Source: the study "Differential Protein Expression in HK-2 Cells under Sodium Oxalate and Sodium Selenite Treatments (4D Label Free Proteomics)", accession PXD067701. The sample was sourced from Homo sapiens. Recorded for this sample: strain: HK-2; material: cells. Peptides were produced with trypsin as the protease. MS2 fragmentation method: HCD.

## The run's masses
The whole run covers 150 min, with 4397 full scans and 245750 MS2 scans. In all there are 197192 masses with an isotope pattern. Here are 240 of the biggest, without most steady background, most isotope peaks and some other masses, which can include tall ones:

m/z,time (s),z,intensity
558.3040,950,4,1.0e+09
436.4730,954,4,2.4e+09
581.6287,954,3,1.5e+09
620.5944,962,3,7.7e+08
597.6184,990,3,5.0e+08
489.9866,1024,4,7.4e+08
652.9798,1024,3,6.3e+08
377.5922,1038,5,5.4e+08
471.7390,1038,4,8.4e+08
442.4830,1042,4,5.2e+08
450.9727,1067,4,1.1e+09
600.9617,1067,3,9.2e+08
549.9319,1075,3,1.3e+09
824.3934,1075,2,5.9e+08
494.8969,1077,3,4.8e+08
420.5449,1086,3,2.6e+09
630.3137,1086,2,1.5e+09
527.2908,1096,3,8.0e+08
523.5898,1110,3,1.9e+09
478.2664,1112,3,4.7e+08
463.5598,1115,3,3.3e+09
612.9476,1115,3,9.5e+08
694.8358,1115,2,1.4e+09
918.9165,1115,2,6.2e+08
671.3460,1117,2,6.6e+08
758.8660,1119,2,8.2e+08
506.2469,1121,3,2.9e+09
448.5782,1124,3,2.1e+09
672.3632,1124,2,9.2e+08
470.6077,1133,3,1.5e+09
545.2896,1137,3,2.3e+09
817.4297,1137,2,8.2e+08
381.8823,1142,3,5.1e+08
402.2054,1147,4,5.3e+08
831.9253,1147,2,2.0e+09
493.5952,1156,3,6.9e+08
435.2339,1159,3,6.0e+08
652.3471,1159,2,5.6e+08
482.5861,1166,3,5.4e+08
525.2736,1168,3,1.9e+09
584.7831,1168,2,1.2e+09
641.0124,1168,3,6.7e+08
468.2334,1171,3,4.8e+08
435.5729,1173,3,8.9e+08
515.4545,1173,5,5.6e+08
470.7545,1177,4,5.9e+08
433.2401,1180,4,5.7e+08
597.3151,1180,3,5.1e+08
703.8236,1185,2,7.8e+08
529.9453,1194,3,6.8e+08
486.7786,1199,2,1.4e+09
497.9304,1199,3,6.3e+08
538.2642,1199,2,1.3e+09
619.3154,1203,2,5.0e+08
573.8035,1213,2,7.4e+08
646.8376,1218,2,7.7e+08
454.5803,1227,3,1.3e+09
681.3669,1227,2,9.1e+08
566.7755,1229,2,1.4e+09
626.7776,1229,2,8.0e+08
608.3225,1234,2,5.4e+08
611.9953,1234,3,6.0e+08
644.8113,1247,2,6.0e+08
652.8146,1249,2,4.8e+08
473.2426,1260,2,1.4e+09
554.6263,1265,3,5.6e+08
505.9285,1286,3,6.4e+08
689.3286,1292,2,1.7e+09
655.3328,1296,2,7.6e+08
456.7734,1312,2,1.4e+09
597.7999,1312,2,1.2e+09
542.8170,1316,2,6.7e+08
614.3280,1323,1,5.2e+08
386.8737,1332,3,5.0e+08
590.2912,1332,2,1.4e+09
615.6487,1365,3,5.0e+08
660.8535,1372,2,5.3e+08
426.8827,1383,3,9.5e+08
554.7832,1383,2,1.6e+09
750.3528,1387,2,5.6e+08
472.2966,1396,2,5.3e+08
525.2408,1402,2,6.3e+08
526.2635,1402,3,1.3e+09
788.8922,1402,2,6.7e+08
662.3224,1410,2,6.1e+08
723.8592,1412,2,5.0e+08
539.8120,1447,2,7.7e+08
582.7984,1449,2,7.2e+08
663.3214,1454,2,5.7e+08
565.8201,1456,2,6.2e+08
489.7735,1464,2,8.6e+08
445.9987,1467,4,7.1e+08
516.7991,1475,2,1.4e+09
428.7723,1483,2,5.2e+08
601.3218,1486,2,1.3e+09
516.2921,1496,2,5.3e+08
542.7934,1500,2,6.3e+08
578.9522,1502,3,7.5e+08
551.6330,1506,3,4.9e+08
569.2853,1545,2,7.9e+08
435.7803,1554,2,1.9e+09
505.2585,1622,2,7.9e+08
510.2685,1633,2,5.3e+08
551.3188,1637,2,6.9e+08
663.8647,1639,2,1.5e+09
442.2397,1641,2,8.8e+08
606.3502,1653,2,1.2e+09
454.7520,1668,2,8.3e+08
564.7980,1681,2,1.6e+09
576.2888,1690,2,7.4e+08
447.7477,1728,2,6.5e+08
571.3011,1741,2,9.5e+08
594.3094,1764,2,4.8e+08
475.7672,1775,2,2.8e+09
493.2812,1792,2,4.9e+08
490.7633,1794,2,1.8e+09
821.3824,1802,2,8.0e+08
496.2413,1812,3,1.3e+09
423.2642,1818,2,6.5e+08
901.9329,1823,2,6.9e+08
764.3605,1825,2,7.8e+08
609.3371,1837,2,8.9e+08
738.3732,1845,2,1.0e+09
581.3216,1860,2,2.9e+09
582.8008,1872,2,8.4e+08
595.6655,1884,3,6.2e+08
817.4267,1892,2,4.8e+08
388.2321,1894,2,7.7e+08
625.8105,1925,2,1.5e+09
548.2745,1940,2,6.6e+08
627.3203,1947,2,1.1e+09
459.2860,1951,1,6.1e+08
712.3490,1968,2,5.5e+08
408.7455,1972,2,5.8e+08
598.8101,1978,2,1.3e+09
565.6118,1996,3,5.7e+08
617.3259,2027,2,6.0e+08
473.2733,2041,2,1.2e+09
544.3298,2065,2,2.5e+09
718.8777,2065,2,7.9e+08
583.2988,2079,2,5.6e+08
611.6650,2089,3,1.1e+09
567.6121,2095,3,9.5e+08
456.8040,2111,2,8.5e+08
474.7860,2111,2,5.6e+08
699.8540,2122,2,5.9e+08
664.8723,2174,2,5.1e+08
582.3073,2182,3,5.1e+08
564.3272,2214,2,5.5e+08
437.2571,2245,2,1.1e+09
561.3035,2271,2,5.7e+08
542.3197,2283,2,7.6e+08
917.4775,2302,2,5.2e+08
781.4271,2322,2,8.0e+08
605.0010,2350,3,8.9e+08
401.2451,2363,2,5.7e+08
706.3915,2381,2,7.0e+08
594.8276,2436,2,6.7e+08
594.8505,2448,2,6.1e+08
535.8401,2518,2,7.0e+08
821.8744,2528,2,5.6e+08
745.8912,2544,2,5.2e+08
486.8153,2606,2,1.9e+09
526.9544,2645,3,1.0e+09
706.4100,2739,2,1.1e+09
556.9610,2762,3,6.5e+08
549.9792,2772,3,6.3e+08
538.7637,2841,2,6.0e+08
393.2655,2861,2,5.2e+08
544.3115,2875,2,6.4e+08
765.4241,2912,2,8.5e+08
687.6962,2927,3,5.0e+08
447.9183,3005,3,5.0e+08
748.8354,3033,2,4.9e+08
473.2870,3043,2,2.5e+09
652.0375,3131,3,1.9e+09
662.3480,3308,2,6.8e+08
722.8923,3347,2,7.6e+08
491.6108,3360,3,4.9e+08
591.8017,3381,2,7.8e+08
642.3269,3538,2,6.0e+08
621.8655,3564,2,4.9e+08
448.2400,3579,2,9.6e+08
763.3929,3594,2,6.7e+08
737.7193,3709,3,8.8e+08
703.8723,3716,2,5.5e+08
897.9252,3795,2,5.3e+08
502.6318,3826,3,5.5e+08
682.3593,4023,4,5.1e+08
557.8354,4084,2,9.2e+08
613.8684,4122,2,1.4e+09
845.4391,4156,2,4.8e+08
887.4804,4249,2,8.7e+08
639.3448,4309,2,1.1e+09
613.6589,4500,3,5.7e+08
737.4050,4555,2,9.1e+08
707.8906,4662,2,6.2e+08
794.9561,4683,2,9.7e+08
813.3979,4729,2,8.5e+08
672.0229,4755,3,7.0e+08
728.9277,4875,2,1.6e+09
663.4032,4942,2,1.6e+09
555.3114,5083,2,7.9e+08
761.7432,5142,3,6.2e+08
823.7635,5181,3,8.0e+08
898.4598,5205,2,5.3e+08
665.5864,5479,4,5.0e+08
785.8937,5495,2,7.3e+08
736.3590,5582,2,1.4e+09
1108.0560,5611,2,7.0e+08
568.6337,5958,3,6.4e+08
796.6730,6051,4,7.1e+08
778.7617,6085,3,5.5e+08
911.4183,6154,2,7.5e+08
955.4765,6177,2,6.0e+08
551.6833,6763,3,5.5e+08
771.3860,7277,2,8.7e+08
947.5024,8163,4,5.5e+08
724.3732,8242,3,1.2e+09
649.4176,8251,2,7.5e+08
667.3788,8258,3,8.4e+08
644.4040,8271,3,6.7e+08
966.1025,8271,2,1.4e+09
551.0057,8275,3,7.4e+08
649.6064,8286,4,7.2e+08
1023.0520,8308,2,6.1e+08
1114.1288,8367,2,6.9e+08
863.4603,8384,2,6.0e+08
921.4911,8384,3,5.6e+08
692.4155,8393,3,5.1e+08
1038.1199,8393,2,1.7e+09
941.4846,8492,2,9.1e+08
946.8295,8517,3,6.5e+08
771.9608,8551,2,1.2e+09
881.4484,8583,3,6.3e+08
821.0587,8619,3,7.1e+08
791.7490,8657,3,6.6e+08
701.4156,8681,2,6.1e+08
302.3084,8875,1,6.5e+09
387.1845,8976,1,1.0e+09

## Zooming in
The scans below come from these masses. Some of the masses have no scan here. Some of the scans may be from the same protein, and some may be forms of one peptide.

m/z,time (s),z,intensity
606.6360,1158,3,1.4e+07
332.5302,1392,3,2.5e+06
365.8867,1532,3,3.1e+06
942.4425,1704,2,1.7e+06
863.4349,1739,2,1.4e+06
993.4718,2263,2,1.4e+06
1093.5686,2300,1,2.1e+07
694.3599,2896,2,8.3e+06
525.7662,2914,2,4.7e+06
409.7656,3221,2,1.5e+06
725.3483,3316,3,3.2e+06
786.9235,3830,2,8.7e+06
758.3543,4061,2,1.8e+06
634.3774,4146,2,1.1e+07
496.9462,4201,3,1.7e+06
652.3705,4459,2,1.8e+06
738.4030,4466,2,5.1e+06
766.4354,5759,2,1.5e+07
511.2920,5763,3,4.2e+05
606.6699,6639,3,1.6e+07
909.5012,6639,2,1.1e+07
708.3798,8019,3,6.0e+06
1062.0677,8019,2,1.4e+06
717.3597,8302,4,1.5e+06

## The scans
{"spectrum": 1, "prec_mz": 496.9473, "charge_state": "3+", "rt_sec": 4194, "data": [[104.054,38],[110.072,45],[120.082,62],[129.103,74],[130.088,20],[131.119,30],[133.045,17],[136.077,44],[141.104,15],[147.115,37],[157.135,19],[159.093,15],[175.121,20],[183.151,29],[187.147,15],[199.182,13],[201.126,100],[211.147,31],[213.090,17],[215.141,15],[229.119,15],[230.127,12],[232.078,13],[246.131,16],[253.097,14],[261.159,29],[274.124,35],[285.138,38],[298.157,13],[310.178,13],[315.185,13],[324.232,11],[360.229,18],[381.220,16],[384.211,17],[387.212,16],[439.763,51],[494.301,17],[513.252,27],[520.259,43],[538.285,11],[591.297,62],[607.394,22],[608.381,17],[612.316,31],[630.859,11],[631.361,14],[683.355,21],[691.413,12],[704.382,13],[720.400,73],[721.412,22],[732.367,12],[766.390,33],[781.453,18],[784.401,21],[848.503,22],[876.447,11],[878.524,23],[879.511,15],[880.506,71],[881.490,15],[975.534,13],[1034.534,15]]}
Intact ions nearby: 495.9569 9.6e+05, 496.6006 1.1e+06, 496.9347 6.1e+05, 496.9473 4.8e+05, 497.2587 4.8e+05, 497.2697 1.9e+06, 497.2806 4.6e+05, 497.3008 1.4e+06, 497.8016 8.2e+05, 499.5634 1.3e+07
What it could be: unidentified

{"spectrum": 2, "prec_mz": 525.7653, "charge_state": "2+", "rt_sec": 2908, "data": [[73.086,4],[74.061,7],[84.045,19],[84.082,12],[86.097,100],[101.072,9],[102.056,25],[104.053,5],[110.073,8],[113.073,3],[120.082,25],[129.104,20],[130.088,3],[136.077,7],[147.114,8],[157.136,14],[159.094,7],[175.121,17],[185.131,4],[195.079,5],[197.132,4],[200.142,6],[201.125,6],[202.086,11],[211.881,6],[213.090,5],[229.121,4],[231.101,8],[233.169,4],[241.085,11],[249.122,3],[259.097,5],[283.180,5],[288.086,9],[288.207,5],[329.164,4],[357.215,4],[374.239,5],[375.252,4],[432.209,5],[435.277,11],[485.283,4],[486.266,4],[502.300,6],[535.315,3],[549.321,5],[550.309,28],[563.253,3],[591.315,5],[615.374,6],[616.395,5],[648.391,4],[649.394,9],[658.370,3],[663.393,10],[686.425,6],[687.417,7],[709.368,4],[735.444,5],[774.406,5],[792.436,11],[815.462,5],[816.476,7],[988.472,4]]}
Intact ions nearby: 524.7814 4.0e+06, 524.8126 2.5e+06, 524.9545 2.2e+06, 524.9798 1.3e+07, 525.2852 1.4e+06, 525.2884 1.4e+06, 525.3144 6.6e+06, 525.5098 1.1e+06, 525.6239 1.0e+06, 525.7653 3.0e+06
What it could be:
- EEEIDFLR [0.99]
Source protein: Eukaryotic translation initiation factor 3 subunit L (EIF3L, Q9Y262)
Interpreted peaks:
175.121 y1
288.207 y2
435.277 y3
550.309 y4
663.393 y5
792.436 y6
259.097 b2
241.085 b2-H2O
102.056 a1
231.101 a2
201.125 ID-CO internal
229.121 ID internal
84.045 Imm-E-H2O
86.097 Imm-L/I
120.082 Imm-F

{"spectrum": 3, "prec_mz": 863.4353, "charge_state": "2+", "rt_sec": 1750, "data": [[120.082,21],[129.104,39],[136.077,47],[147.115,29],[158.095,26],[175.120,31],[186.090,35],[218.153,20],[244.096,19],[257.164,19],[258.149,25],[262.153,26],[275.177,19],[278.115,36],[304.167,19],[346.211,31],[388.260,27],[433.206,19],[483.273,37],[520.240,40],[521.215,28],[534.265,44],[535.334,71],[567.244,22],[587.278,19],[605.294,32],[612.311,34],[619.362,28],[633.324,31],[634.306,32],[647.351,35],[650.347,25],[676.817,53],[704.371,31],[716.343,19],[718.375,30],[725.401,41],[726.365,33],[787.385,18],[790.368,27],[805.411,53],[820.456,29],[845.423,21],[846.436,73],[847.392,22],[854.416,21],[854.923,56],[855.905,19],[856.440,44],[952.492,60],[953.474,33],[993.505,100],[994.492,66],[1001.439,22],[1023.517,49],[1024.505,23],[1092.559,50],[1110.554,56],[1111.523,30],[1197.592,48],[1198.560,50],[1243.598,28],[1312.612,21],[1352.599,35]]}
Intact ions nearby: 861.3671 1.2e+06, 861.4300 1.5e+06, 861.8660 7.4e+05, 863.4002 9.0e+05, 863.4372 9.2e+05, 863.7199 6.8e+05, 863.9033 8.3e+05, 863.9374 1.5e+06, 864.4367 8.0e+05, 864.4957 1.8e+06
What it could be:
- YNENLVHMIEHAQK [0.99]
Source protein: Pre-mRNA-splicing factor SPF27 (BCAS2, O75934)
Interpreted peaks:
147.115 y1
275.177 y2
346.211 y3
483.273 y4
612.311 y5
725.401 y6
856.440 y7
993.505 y8
1092.559 y9
278.115 b2
1001.439 b8
1243.598 b10
790.368 b13^2
129.104 y1-H2O
257.164 y2-H2O
258.149 y2-NH3
716.343 y12-NH3^2
854.416 p-H2O^2
854.923 p-NH3^2
136.077 Imm-Y

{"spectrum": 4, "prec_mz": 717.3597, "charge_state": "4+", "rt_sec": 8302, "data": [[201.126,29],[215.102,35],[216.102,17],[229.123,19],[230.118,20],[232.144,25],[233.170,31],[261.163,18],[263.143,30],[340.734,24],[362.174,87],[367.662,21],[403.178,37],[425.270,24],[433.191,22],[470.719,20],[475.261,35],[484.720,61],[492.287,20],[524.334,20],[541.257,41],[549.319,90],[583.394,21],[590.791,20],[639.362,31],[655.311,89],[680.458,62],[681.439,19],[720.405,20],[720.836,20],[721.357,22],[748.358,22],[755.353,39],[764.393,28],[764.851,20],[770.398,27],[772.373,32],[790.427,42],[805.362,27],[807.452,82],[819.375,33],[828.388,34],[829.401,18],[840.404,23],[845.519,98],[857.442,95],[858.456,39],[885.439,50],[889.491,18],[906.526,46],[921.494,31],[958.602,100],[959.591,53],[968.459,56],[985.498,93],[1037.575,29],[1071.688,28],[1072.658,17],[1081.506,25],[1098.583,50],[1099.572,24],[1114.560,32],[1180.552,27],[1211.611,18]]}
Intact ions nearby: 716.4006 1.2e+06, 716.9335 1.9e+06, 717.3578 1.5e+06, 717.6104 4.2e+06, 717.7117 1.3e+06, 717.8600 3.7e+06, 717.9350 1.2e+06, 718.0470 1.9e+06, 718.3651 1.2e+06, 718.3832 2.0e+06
What it could be:
- DLAHC[+57.0215]HAYLVEMSQLLQSMDVLHR [0.99]
Source protein: Oxysterol-binding protein-related protein 3 (OSBPL3, Q9H4L5)
Interpreted peaks:
425.270 y3
524.334 y4
639.362 y5
770.398 y6
857.442 y7
985.498 y8
1098.583 y9
229.123 b2
367.662 b6^2
805.362 b7
403.178 b7^2
484.720 b8^2
1081.506 b9
541.257 b9^2
1180.552 b10
590.791 b10^2
655.311 b11^2
720.836 b12^2
828.388 b14^2
840.404 y7-NH3
968.459 y8-NH3
755.353 b13-H2O^2
819.375 b14-H2O^2
201.126 a2

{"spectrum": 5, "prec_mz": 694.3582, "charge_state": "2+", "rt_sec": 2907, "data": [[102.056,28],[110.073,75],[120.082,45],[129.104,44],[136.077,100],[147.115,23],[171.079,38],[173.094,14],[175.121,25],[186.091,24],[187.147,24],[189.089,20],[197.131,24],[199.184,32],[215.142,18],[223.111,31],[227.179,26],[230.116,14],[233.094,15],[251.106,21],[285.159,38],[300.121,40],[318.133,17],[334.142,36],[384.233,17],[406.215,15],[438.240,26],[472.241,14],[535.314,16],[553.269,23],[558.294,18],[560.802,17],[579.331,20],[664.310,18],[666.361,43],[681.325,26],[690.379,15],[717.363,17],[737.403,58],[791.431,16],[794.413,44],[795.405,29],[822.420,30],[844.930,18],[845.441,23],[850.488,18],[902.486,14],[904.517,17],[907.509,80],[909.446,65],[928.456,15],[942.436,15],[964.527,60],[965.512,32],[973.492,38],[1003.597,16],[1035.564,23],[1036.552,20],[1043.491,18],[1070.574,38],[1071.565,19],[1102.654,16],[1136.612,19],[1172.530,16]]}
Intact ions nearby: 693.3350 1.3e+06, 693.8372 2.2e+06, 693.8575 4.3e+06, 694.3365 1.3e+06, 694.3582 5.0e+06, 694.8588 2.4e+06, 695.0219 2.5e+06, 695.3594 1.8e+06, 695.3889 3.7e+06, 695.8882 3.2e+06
What it could be:
- STEYGLASGVFTR [0.99]
Source protein: Mitochondrial 10-formyltetrahydrofolate dehydrogenase (ALDH1L2, Q3SY69)
Interpreted peaks:
175.121 y1
579.331 y5
666.361 y6
737.403 y7
850.488 y8
907.509 y9
1070.574 y10
189.089 b2
318.133 b3
406.215 y3-NH3
171.079 b2-H2O
300.121 b3-H2O
102.056 Imm-E
120.082 Imm-F
136.077 Imm-Y

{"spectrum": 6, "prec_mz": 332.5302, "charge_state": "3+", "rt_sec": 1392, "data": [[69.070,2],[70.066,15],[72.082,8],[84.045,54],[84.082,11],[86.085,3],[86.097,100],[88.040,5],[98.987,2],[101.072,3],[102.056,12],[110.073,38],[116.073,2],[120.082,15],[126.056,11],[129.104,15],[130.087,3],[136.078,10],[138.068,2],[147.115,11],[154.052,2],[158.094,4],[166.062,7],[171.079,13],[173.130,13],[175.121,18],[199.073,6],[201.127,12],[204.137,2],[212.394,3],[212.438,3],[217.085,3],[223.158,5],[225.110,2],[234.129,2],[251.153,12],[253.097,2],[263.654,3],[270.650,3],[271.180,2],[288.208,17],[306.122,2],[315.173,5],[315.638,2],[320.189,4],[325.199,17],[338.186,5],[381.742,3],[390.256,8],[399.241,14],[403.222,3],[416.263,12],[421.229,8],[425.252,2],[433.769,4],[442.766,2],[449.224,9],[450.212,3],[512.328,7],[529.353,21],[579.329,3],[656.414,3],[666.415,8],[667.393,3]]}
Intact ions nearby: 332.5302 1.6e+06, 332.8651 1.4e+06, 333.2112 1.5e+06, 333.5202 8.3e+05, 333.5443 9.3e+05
What it could be:
- ESIHLQLR [0.99]
Source protein: Eukaryotic translation initiation factor 3 subunit L (EIF3L, Q9Y262)
Interpreted peaks:
175.121 y1
288.208 y2
416.263 y3
529.353 y4
666.415 y5
390.256 y6^2
433.769 y7^2
217.085 b2
158.094 y1-NH3
271.180 y2-NH3
399.241 y3-NH3
512.328 y4-NH3
325.199 y5-NH3^2
381.742 y6-NH3^2
425.252 y7-NH3^2
199.073 b2-H2O
449.224 b4-H2O
102.056 a1
173.130 SI-CO internal
201.127 SI internal
223.158 IH-CO internal
251.153 IH internal
338.186 SIH internal
84.045 Imm-E-H2O
86.097 Imm-L/I
101.072 Imm-Q
110.073 Imm-H

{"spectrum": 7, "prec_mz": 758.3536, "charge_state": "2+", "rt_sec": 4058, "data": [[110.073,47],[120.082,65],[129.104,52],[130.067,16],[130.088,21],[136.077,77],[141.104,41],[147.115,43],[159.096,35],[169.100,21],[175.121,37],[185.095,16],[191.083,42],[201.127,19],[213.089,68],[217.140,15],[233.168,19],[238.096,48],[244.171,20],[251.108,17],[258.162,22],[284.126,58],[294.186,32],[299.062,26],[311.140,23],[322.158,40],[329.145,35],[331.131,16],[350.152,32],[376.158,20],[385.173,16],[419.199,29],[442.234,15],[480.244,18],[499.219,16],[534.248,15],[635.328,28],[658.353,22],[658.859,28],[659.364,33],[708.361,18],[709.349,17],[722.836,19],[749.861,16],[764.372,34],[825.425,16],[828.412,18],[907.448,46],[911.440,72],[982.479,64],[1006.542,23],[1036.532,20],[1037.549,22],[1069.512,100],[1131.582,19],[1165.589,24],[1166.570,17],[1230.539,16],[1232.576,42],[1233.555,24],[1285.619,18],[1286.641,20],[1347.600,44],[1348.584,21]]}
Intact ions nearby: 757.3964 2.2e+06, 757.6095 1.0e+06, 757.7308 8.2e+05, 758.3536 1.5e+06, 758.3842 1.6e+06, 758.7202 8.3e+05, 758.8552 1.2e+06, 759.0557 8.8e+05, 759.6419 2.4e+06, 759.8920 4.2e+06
What it could be:
- APDYSAFETDIMR [0.99]
Source protein: Pre-mRNA-splicing factor SPF27 (BCAS2, O75934)
Interpreted peaks:
175.121 y1
635.328 y5
764.372 y6
911.440 y7
982.479 y8
1069.512 y9
1232.576 y10
1347.600 y11
722.836 y12^2
169.100 b2
284.126 b3
141.104 a2
376.158 PDY internal
120.082 Imm-F
136.077 Imm-Y

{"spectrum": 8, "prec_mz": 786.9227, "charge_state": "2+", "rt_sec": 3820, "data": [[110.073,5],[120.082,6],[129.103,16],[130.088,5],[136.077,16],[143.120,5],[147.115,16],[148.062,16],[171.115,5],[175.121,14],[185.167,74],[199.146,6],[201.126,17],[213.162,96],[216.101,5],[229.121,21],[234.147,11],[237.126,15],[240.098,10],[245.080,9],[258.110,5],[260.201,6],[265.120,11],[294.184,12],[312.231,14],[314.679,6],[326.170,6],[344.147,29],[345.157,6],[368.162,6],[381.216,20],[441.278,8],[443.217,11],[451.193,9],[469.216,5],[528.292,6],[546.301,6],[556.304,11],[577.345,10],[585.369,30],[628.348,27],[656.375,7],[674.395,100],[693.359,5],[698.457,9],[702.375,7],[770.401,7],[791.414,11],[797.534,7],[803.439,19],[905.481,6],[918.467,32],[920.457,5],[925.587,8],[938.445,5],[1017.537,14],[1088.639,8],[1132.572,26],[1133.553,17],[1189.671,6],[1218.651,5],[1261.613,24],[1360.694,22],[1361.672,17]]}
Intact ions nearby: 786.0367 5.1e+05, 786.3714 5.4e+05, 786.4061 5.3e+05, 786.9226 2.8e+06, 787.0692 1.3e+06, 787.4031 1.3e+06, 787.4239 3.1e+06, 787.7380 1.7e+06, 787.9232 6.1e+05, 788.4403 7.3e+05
What it could be:
- IVVEDVDEPPVFSK [0.99]
Source protein: Cadherin-6 (CDH6, P55285)
Interpreted peaks:
147.115 y1
234.147 y2
381.216 y3
577.345 y5
674.395 y6
803.439 y7
918.467 y8
1017.537 y9
1132.572 y10
1261.613 y11
213.162 b2
312.231 b3
441.278 b4
556.304 b5
770.401 b7
129.103 y1-H2O
130.088 y1-NH3
185.167 a2
199.146 VV internal
201.126 VE-CO internal
229.121 VE internal
245.080 ED internal
294.184 PPV internal
344.147 VED internal
443.217 VVED internal
528.292 PPVFS internal
120.082 Imm-F

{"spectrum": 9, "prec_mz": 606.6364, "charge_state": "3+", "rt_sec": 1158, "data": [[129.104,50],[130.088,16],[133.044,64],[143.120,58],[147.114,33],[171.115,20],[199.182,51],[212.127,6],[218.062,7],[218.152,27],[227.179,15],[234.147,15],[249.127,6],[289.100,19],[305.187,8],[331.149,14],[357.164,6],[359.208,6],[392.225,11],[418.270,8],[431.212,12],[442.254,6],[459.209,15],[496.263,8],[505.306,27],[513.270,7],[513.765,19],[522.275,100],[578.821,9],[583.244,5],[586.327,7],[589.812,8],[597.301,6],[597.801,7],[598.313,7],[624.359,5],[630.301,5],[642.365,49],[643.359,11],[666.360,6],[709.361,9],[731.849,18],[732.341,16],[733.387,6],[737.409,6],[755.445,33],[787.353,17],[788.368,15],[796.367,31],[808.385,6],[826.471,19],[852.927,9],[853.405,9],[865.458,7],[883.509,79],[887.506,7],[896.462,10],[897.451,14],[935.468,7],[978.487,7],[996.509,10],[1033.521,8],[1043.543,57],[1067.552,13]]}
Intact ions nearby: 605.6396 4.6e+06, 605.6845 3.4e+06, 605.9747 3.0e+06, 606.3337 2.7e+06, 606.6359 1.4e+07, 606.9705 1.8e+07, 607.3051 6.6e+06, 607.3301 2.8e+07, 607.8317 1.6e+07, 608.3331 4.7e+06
What it could be:
- LLEGQEDHYNNLSASK [0.99]
Source protein: Keratin, type I cytoskeletal 19 (KRT19, P08727) (or a close relative)
Interpreted peaks:
147.114 y1
234.147 y2
305.187 y3
392.225 y4
505.306 y5
733.387 y7
896.462 y8
1033.521 y9
731.849 y13^2
796.367 y14^2
227.179 b2
129.104 y1-H2O
130.088 y1-NH3
630.301 y11-H2O^2
787.353 y14-H2O^2
199.182 a2

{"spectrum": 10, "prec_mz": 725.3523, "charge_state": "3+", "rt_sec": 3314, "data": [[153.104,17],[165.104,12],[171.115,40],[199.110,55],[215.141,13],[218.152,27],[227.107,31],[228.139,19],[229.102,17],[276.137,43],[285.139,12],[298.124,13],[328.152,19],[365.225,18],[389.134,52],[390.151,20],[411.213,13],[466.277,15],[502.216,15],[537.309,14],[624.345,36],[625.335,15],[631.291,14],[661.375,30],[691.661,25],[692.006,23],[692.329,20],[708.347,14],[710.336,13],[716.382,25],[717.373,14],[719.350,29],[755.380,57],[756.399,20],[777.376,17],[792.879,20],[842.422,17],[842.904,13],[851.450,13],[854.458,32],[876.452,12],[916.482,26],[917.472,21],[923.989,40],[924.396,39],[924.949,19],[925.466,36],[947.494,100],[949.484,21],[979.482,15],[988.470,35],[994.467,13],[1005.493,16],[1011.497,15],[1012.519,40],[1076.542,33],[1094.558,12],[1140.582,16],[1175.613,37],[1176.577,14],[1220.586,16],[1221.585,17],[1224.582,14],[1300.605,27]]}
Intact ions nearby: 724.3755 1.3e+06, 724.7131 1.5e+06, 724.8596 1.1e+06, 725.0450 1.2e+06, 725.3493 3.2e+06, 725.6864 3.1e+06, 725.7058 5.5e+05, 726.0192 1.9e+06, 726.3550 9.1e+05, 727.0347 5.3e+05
What it could be:
- TPEYVFHC[+57.0215]QSAVMSATFAK [0.99]
Source protein: Cytoplasmic dynein 1 intermediate chain 2 (DYNC1I2, Q13409)
Interpreted peaks:
218.152 y2
365.225 y3
466.277 y4
537.309 y5
624.345 y6
755.380 y7
854.458 y8
925.466 y9
1012.519 y10
1140.582 y11
1300.605 y12
792.879 y14^2
842.422 y15^2
988.470 y17^2
691.661 y18^3
199.110 b2
328.152 b3
710.336 y13-H2O^2
171.115 a2
719.350 p-H2O^3

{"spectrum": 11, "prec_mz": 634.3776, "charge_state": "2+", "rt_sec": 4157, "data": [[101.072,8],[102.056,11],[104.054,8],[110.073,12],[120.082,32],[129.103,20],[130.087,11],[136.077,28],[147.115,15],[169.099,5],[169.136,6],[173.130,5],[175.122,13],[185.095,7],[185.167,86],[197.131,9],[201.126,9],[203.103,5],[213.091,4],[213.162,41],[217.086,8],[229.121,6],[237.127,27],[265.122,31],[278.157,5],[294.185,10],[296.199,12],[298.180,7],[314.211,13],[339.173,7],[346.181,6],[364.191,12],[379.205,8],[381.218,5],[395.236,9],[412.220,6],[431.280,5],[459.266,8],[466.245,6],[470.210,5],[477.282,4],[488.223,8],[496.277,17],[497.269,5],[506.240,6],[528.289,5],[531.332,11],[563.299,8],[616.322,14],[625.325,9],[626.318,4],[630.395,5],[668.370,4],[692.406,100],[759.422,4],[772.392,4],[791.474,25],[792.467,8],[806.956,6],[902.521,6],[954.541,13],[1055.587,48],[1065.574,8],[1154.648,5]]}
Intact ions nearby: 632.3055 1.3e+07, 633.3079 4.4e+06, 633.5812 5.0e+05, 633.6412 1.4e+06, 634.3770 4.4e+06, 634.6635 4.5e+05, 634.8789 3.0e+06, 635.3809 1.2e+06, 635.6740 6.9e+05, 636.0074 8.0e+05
What it could be:
- LVTYVPVTTFK [0.99]
Source protein: Large ribosomal subunit protein eL31 (RPL31, P62899)
Interpreted peaks:
147.115 y1
294.185 y2
395.236 y3
496.277 y4
298.180 y5^2
692.406 y6
791.474 y7
954.541 y8
1055.587 y9
1154.648 y10
213.162 b2
314.211 b3
477.282 b4
129.103 y1-H2O
130.087 y1-NH3
296.199 b3-H2O
459.266 b4-H2O
185.167 a2
169.136 VP-CO internal
173.130 VT-CO internal
185.095 TT-H2O internal
197.131 VP internal
201.126 VT internal
203.103 TT internal
237.127 TY-CO internal
265.122 TY internal
346.181 VTY-H2O internal
364.191 VTY internal
120.082 Imm-F
136.077 Imm-Y

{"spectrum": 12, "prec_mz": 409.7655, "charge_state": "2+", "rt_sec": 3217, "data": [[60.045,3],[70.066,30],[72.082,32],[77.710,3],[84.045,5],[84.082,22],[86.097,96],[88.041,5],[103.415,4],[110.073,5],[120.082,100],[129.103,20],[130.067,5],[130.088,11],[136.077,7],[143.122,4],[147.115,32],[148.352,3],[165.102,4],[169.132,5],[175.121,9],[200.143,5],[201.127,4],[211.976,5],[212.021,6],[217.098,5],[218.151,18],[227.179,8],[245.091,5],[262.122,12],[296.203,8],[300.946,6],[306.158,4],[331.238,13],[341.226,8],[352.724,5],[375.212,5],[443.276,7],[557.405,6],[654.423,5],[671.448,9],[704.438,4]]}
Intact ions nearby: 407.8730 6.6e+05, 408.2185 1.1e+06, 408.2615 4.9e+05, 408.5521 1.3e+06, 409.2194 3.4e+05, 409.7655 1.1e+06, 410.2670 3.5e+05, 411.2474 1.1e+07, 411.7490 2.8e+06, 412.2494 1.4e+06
What it could be:
- FNLIIAK [0.99]
Source protein: Carnitine O-palmitoyltransferase 2, mitochondrial (CPT2, P23786)
Interpreted peaks:
147.115 y1
218.151 y2
331.238 y3
557.405 y5
671.448 y6
262.122 b2
375.212 b3
129.103 y1-H2O
130.088 y1-NH3
200.143 y2-H2O
201.127 y2-NH3
654.423 y6-NH3
245.091 b2-NH3
227.179 LI internal
84.082 Imm-K-NH3
86.097 Imm-L/I
120.082 Imm-F

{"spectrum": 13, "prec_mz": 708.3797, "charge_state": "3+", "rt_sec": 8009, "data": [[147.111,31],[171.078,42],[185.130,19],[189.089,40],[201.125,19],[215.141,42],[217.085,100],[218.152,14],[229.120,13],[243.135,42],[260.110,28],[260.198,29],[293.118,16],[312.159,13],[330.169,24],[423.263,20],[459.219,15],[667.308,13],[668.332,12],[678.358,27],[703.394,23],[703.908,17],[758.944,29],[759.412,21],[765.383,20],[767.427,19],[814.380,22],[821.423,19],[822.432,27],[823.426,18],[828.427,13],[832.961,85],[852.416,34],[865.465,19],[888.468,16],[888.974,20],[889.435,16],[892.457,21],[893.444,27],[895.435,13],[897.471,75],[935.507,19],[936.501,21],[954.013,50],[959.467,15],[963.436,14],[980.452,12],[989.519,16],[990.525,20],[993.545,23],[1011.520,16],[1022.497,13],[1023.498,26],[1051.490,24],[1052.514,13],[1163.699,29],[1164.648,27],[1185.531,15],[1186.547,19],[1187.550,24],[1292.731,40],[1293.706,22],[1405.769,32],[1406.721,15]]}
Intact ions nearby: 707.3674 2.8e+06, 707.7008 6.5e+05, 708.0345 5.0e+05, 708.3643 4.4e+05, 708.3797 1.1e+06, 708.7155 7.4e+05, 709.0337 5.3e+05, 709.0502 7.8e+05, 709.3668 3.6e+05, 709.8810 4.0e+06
What it could be:
- TDLEMQIEGLKEELAYLK [0.99]
Source protein: Keratin, type I cytoskeletal 19 (KRT19, P08727) (or a close relative)
Interpreted peaks:
147.111 y1
260.198 y2
423.263 y3
865.465 y7
993.545 y8
1292.731 y11
1405.769 y12
703.394 y12^2
767.427 y13^2
832.961 y14^2
897.471 y15^2
954.013 y16^2
1011.520 y17^2
217.085 b2
330.169 b3
888.468 y15-H2O^2
888.974 y15-NH3^2
312.159 b3-H2O
814.380 b7-NH3
189.089 a2
185.130 LA internal
201.125 DL-CO internal
215.141 LE-CO internal
229.120 DL internal
243.135 LE internal

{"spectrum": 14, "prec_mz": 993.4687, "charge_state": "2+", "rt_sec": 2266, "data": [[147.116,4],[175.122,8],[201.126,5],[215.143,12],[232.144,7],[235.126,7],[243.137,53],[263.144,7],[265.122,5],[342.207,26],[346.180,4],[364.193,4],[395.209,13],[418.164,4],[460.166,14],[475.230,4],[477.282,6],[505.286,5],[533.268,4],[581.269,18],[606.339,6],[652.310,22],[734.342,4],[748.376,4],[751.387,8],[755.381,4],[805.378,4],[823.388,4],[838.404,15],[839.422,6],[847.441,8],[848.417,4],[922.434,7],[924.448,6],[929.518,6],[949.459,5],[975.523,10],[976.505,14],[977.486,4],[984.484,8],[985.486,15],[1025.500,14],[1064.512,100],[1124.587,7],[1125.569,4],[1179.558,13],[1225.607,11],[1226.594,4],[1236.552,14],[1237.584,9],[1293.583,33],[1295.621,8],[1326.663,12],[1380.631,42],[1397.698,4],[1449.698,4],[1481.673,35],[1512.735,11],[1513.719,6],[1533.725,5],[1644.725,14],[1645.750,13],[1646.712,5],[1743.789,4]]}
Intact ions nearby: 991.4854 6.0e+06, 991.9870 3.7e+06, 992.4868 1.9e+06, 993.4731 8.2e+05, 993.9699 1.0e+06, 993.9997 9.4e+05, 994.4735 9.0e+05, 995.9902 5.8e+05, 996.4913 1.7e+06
What it could be:
- LEVYTSGGDPESVAGEYGR [0.99]
Source protein: Eukaryotic translation initiation factor 3 subunit L (EIF3L, Q9Y262)
Interpreted peaks:
175.122 y1
232.144 y2
395.209 y3
581.269 y5
652.310 y6
751.387 y7
838.404 y8
1064.512 y10
1179.558 y11
1236.552 y12
1293.583 y13
1380.631 y14
1481.673 y15
1644.725 y16
1743.789 y17
243.137 b2
342.207 b3
922.434 b9
734.342 y7-NH3
949.459 y9-H2O
475.230 y9-H2O^2
215.143 a2
263.144 VY internal
265.122 YT internal
346.180 VYT-H2O internal
364.193 VYT internal

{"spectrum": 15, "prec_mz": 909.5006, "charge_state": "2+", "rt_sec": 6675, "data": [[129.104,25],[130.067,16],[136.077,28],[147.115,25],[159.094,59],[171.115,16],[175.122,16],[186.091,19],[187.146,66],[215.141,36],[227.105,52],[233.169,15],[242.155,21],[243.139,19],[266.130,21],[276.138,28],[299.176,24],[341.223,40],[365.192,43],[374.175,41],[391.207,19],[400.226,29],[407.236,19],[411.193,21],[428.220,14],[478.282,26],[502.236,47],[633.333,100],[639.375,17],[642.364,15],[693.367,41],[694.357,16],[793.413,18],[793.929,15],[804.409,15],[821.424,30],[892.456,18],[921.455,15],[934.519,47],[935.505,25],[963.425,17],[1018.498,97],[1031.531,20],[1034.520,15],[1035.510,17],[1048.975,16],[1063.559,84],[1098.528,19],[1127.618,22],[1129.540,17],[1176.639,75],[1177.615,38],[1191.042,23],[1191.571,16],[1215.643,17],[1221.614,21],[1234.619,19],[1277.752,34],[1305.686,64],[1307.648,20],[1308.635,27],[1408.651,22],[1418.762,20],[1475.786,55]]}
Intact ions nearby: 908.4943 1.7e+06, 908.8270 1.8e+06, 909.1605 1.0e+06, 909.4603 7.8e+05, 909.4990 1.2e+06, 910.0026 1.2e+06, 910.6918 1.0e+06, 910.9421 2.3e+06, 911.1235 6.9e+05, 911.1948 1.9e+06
What it could be:
- TLQGLEIELQSQLSMK [0.98]
Source protein: Keratin, type I cytoskeletal 19 (KRT19, P08727) (or a close relative)
Interpreted peaks:
147.115 y1
365.192 y3
478.282 y4
693.367 y6
821.424 y7
934.519 y8
1063.559 y9
1176.639 y10
1305.686 y11
1418.762 y12
1475.786 y13
215.141 b2
400.226 b4
642.364 b6
129.104 y1-H2O
804.409 y7-NH3
793.413 y14-H2O^2
793.929 y14-NH3^2
187.146 a2
299.176 LQG internal
428.220 QGLE internal

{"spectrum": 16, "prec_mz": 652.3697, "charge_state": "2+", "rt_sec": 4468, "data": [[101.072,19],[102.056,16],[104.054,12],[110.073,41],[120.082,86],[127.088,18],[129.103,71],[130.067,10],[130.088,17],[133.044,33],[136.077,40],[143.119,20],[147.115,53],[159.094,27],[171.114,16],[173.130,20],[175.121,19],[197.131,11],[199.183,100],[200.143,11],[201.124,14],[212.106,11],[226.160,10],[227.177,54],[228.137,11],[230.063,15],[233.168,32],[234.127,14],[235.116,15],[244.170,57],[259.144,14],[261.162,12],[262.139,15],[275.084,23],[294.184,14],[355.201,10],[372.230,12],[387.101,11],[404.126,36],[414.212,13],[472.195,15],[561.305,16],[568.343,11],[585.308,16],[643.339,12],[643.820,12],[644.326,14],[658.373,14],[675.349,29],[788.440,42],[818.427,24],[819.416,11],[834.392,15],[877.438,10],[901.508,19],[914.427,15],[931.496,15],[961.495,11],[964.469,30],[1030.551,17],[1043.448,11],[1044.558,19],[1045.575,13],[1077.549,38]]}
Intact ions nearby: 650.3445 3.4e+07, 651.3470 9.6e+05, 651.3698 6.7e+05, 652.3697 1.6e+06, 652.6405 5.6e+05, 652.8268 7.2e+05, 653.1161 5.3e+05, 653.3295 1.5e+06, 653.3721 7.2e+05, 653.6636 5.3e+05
What it could be:
- IILSEEFIDPK [0.99]
Source protein: Vang-like protein 1 (VANGL1, Q8TAA9)
Interpreted peaks:
147.115 y1
244.170 y2
877.438 y7
964.469 y8
1077.549 y9
227.177 b2
129.103 y1-H2O
130.088 y1-NH3
199.183 a2
102.056 Imm-E
120.082 Imm-F

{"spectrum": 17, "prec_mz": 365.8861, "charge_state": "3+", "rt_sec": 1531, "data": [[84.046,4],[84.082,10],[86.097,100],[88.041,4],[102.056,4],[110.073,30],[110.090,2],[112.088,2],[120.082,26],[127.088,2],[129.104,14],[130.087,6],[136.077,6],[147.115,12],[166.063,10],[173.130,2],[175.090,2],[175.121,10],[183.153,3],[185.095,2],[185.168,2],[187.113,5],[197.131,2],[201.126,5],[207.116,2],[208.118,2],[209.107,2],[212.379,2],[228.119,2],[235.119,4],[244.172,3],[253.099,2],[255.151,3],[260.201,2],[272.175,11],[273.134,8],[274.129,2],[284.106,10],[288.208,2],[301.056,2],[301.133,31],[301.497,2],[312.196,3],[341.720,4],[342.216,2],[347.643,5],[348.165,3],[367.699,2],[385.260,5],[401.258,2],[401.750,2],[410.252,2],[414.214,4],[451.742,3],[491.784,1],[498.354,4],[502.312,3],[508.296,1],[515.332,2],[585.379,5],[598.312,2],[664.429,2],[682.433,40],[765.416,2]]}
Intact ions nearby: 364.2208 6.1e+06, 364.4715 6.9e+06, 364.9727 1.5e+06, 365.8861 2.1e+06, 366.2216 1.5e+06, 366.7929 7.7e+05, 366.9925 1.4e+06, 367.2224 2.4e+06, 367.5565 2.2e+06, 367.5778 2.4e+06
What it could be:
- IYHPSILPR [0.95]
Source protein: Mitochondrial 10-formyltetrahydrofolate dehydrogenase (ALDH1L2, Q3SY69) (or a close relative)
Interpreted peaks:
175.121 y1
272.175 y2
385.260 y3
585.379 y5
682.433 y6
341.720 y6^2
410.252 y7^2
491.784 y8^2
255.151 y2-NH3
664.429 y6-H2O
173.130 SI-CO internal
185.095 PS internal
201.126 SI internal
301.133 YH internal
86.097 Imm-L/I
110.073 Imm-H
112.088 Imm-R-NH3
136.077 Imm-Y

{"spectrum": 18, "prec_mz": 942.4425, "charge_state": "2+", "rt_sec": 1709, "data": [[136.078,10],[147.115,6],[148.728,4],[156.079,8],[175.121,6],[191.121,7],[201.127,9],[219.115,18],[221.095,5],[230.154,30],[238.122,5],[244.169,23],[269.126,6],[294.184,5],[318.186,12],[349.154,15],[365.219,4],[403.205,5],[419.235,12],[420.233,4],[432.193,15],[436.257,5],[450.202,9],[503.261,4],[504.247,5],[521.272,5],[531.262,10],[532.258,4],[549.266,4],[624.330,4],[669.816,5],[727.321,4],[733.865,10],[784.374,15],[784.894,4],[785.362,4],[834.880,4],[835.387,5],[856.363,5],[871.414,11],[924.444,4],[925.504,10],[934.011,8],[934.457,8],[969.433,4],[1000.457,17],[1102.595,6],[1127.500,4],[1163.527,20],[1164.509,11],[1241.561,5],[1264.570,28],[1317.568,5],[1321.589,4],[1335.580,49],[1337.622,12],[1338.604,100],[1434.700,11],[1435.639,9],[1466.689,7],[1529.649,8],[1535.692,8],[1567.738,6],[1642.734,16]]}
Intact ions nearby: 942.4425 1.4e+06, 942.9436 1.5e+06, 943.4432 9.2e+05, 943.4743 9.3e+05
What it could be:
- YGQTVATYESC[+57.0215]STAAFK [0.99]
Source protein: Carnitine O-palmitoyltransferase 2, mitochondrial (CPT2, P23786)
Interpreted peaks:
147.115 y1
294.184 y2
365.219 y3
436.257 y4
624.330 y6
784.374 y7
871.414 y8
1000.457 y9
1163.527 y10
1264.570 y11
1335.580 y12
1434.700 y13
1535.692 y14
221.095 b2
349.154 b3
450.202 b4
549.266 b5
419.235 y4-NH3
1317.568 y12-H2O
432.193 b4-H2O
531.262 b5-H2O
136.078 Imm-Y

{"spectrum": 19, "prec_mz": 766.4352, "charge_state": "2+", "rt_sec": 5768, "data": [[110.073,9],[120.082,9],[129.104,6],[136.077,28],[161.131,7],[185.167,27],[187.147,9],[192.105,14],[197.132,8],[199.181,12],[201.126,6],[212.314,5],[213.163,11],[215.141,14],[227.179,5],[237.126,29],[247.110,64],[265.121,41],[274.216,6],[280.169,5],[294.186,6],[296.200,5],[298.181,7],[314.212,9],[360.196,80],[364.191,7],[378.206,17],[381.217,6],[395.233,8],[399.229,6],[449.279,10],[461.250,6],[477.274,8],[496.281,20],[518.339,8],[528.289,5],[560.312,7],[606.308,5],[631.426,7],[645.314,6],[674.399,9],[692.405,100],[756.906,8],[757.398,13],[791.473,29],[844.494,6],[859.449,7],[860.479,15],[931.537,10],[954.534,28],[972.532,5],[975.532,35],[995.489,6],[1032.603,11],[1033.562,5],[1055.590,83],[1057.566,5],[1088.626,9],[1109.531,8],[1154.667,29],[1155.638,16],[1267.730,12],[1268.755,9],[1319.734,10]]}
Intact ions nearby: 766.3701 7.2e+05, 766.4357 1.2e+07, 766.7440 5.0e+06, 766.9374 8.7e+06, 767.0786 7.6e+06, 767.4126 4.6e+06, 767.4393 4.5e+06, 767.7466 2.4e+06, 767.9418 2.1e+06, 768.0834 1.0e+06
Relative to scan 11, the neutral mass is about 264.12 Da heavier. The peaks in common include that scan's y2, y3, y4, y6, y7, y8, y9 and y10. Moved by the same mass: scan 11's b2 to 477.274 (b4 here).
What it could be:
- YTLVTYVPVTTFK [0.99]
Source protein: Large ribosomal subunit protein eL31 (RPL31, P62899)
Interpreted peaks:
294.186 y2
395.233 y3
496.281 y4
692.405 y6
791.473 y7
954.534 y8
1055.590 y9
528.289 y9^2
1154.667 y10
1267.730 y11
265.121 b2
378.206 b3
477.274 b4
129.104 y1-H2O
674.399 y6-H2O
247.110 b2-H2O
360.196 b3-H2O
560.312 b5-H2O
237.126 a2
449.279 a4
185.167 LV-CO internal
187.147 TL-CO internal
197.132 VP internal
201.126 VT internal
213.163 LV internal
215.141 TL internal
280.169 PVT-H2O internal
296.200 VPV internal
298.181 PVT internal
314.212 TLV internal
364.191 VTY internal
399.229 PVTT internal
120.082 Imm-F
136.077 Imm-Y

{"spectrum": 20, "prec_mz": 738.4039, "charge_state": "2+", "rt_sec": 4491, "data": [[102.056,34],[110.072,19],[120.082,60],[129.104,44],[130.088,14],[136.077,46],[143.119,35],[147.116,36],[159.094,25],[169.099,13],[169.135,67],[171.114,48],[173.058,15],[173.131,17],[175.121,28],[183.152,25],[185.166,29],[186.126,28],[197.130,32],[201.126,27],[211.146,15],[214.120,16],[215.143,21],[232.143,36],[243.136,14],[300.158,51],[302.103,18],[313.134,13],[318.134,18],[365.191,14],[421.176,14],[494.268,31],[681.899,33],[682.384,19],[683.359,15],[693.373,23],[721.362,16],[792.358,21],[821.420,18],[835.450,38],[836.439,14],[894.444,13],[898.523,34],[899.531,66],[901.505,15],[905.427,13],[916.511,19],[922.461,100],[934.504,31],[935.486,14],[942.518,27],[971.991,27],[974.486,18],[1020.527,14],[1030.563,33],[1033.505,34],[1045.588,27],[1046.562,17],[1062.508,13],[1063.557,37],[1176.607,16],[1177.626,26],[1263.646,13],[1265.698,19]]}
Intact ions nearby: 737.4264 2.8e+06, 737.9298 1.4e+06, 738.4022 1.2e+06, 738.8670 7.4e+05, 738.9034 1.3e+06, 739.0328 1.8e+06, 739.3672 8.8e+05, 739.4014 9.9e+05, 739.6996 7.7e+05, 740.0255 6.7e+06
Against scan 15, the neutral mass is about 342.19 Da lighter. The peaks in common include scan 15's y1, y3, y6, y7, y8 and y9.
What it could be:
- GLEIELQSQLSMK [0.99]
Source protein: Keratin, type I cytoskeletal 19 (KRT19, P08727) (or a close relative)
Interpreted peaks:
147.116 y1
365.191 y3
693.373 y6
821.420 y7
934.504 y8
1063.557 y9
1176.607 y10
171.114 b2
300.158 b3
129.104 y1-H2O
130.088 y1-NH3
916.511 y8-H2O
143.119 a2
102.056 Imm-E

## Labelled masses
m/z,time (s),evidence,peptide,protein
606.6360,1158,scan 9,LLEGQEDHYNNLSASK,KRT19 (or a close relative)
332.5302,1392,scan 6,ESIHLQLR,EIF3L
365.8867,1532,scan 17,IYHPSILPR,ALDH1L2 (or a close relative)
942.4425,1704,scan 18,YGQTVATYESC[+57.0215]STAAFK,CPT2
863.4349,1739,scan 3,YNENLVHMIEHAQK,BCAS2
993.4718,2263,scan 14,LEVYTSGGDPESVAGEYGR,EIF3L
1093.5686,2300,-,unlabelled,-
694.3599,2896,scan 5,STEYGLASGVFTR,ALDH1L2
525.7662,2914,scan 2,EEEIDFLR,EIF3L
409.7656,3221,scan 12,FNLIIAK,CPT2
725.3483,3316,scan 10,TPEYVFHC[+57.0215]QSAVMSATFAK,DYNC1I2
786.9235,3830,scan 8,IVVEDVDEPPVFSK,CDH6
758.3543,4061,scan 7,APDYSAFETDIMR,BCAS2
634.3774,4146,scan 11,LVTYVPVTTFK,RPL31
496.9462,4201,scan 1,unlabelled,-
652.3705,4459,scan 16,IILSEEFIDPK,VANGL1
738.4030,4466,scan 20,GLEIELQSQLSMK,KRT19 (or a close relative)
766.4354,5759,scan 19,YTLVTYVPVTTFK,RPL31
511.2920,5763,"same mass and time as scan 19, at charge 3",YTLVTYVPVTTFK,RPL31
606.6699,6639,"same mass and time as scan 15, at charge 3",TLQGLEIELQSQLSMK,KRT19 (or a close relative)
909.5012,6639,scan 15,TLQGLEIELQSQLSMK,KRT19 (or a close relative)
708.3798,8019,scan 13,TDLEMQIEGLKEELAYLK,KRT19 (or a close relative)
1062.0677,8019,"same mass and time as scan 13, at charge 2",TDLEMQIEGLKEELAYLK,KRT19 (or a close relative)
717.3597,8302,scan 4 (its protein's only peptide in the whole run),DLAHC[+57.0215]HAYLVEMSQLLQSMDVLHR,OSBPL3 (rests on one peptide)

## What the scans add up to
- Scans 2, 6 and 14: 3 peptides of Eukaryotic translation initiation factor 3 subunit L (EIF3L, Q9Y262). These scans cover residues 209-216, 244-262 and 384-391 of its 564 residues.
- Scans 3 and 7: 2 peptides of Pre-mRNA-splicing factor SPF27 (BCAS2, O75934). These scans cover residues 55-67 and 138-151 of its 225 residues.
- Scans 5 and 17: 2 peptides of Mitochondrial 10-formyltetrahydrofolate dehydrogenase (ALDH1L2, Q3SY69). These scans cover residues 126-134 and 850-862 of its 923 residues. 1 of the peptides could also come from a close relative.
- Scans 9, 13, 15 and 20: 4 peptides of Keratin, type I cytoskeletal 19 (KRT19, P08727). These scans cover residues 198-215, 302-317 and 383-398 of its 400 residues. 2 of the peptides could also come from a close relative.
- Scans 11 and 19: 2 peptides of Large ribosomal subunit protein eL31 (RPL31, P62899). These scans cover residues 103-115 of its 125 residues.
- Scans 12 and 18: 2 peptides of Carnitine O-palmitoyltransferase 2, mitochondrial (CPT2, P23786). These scans cover residues 356-362 and 479-495 of its 658 residues.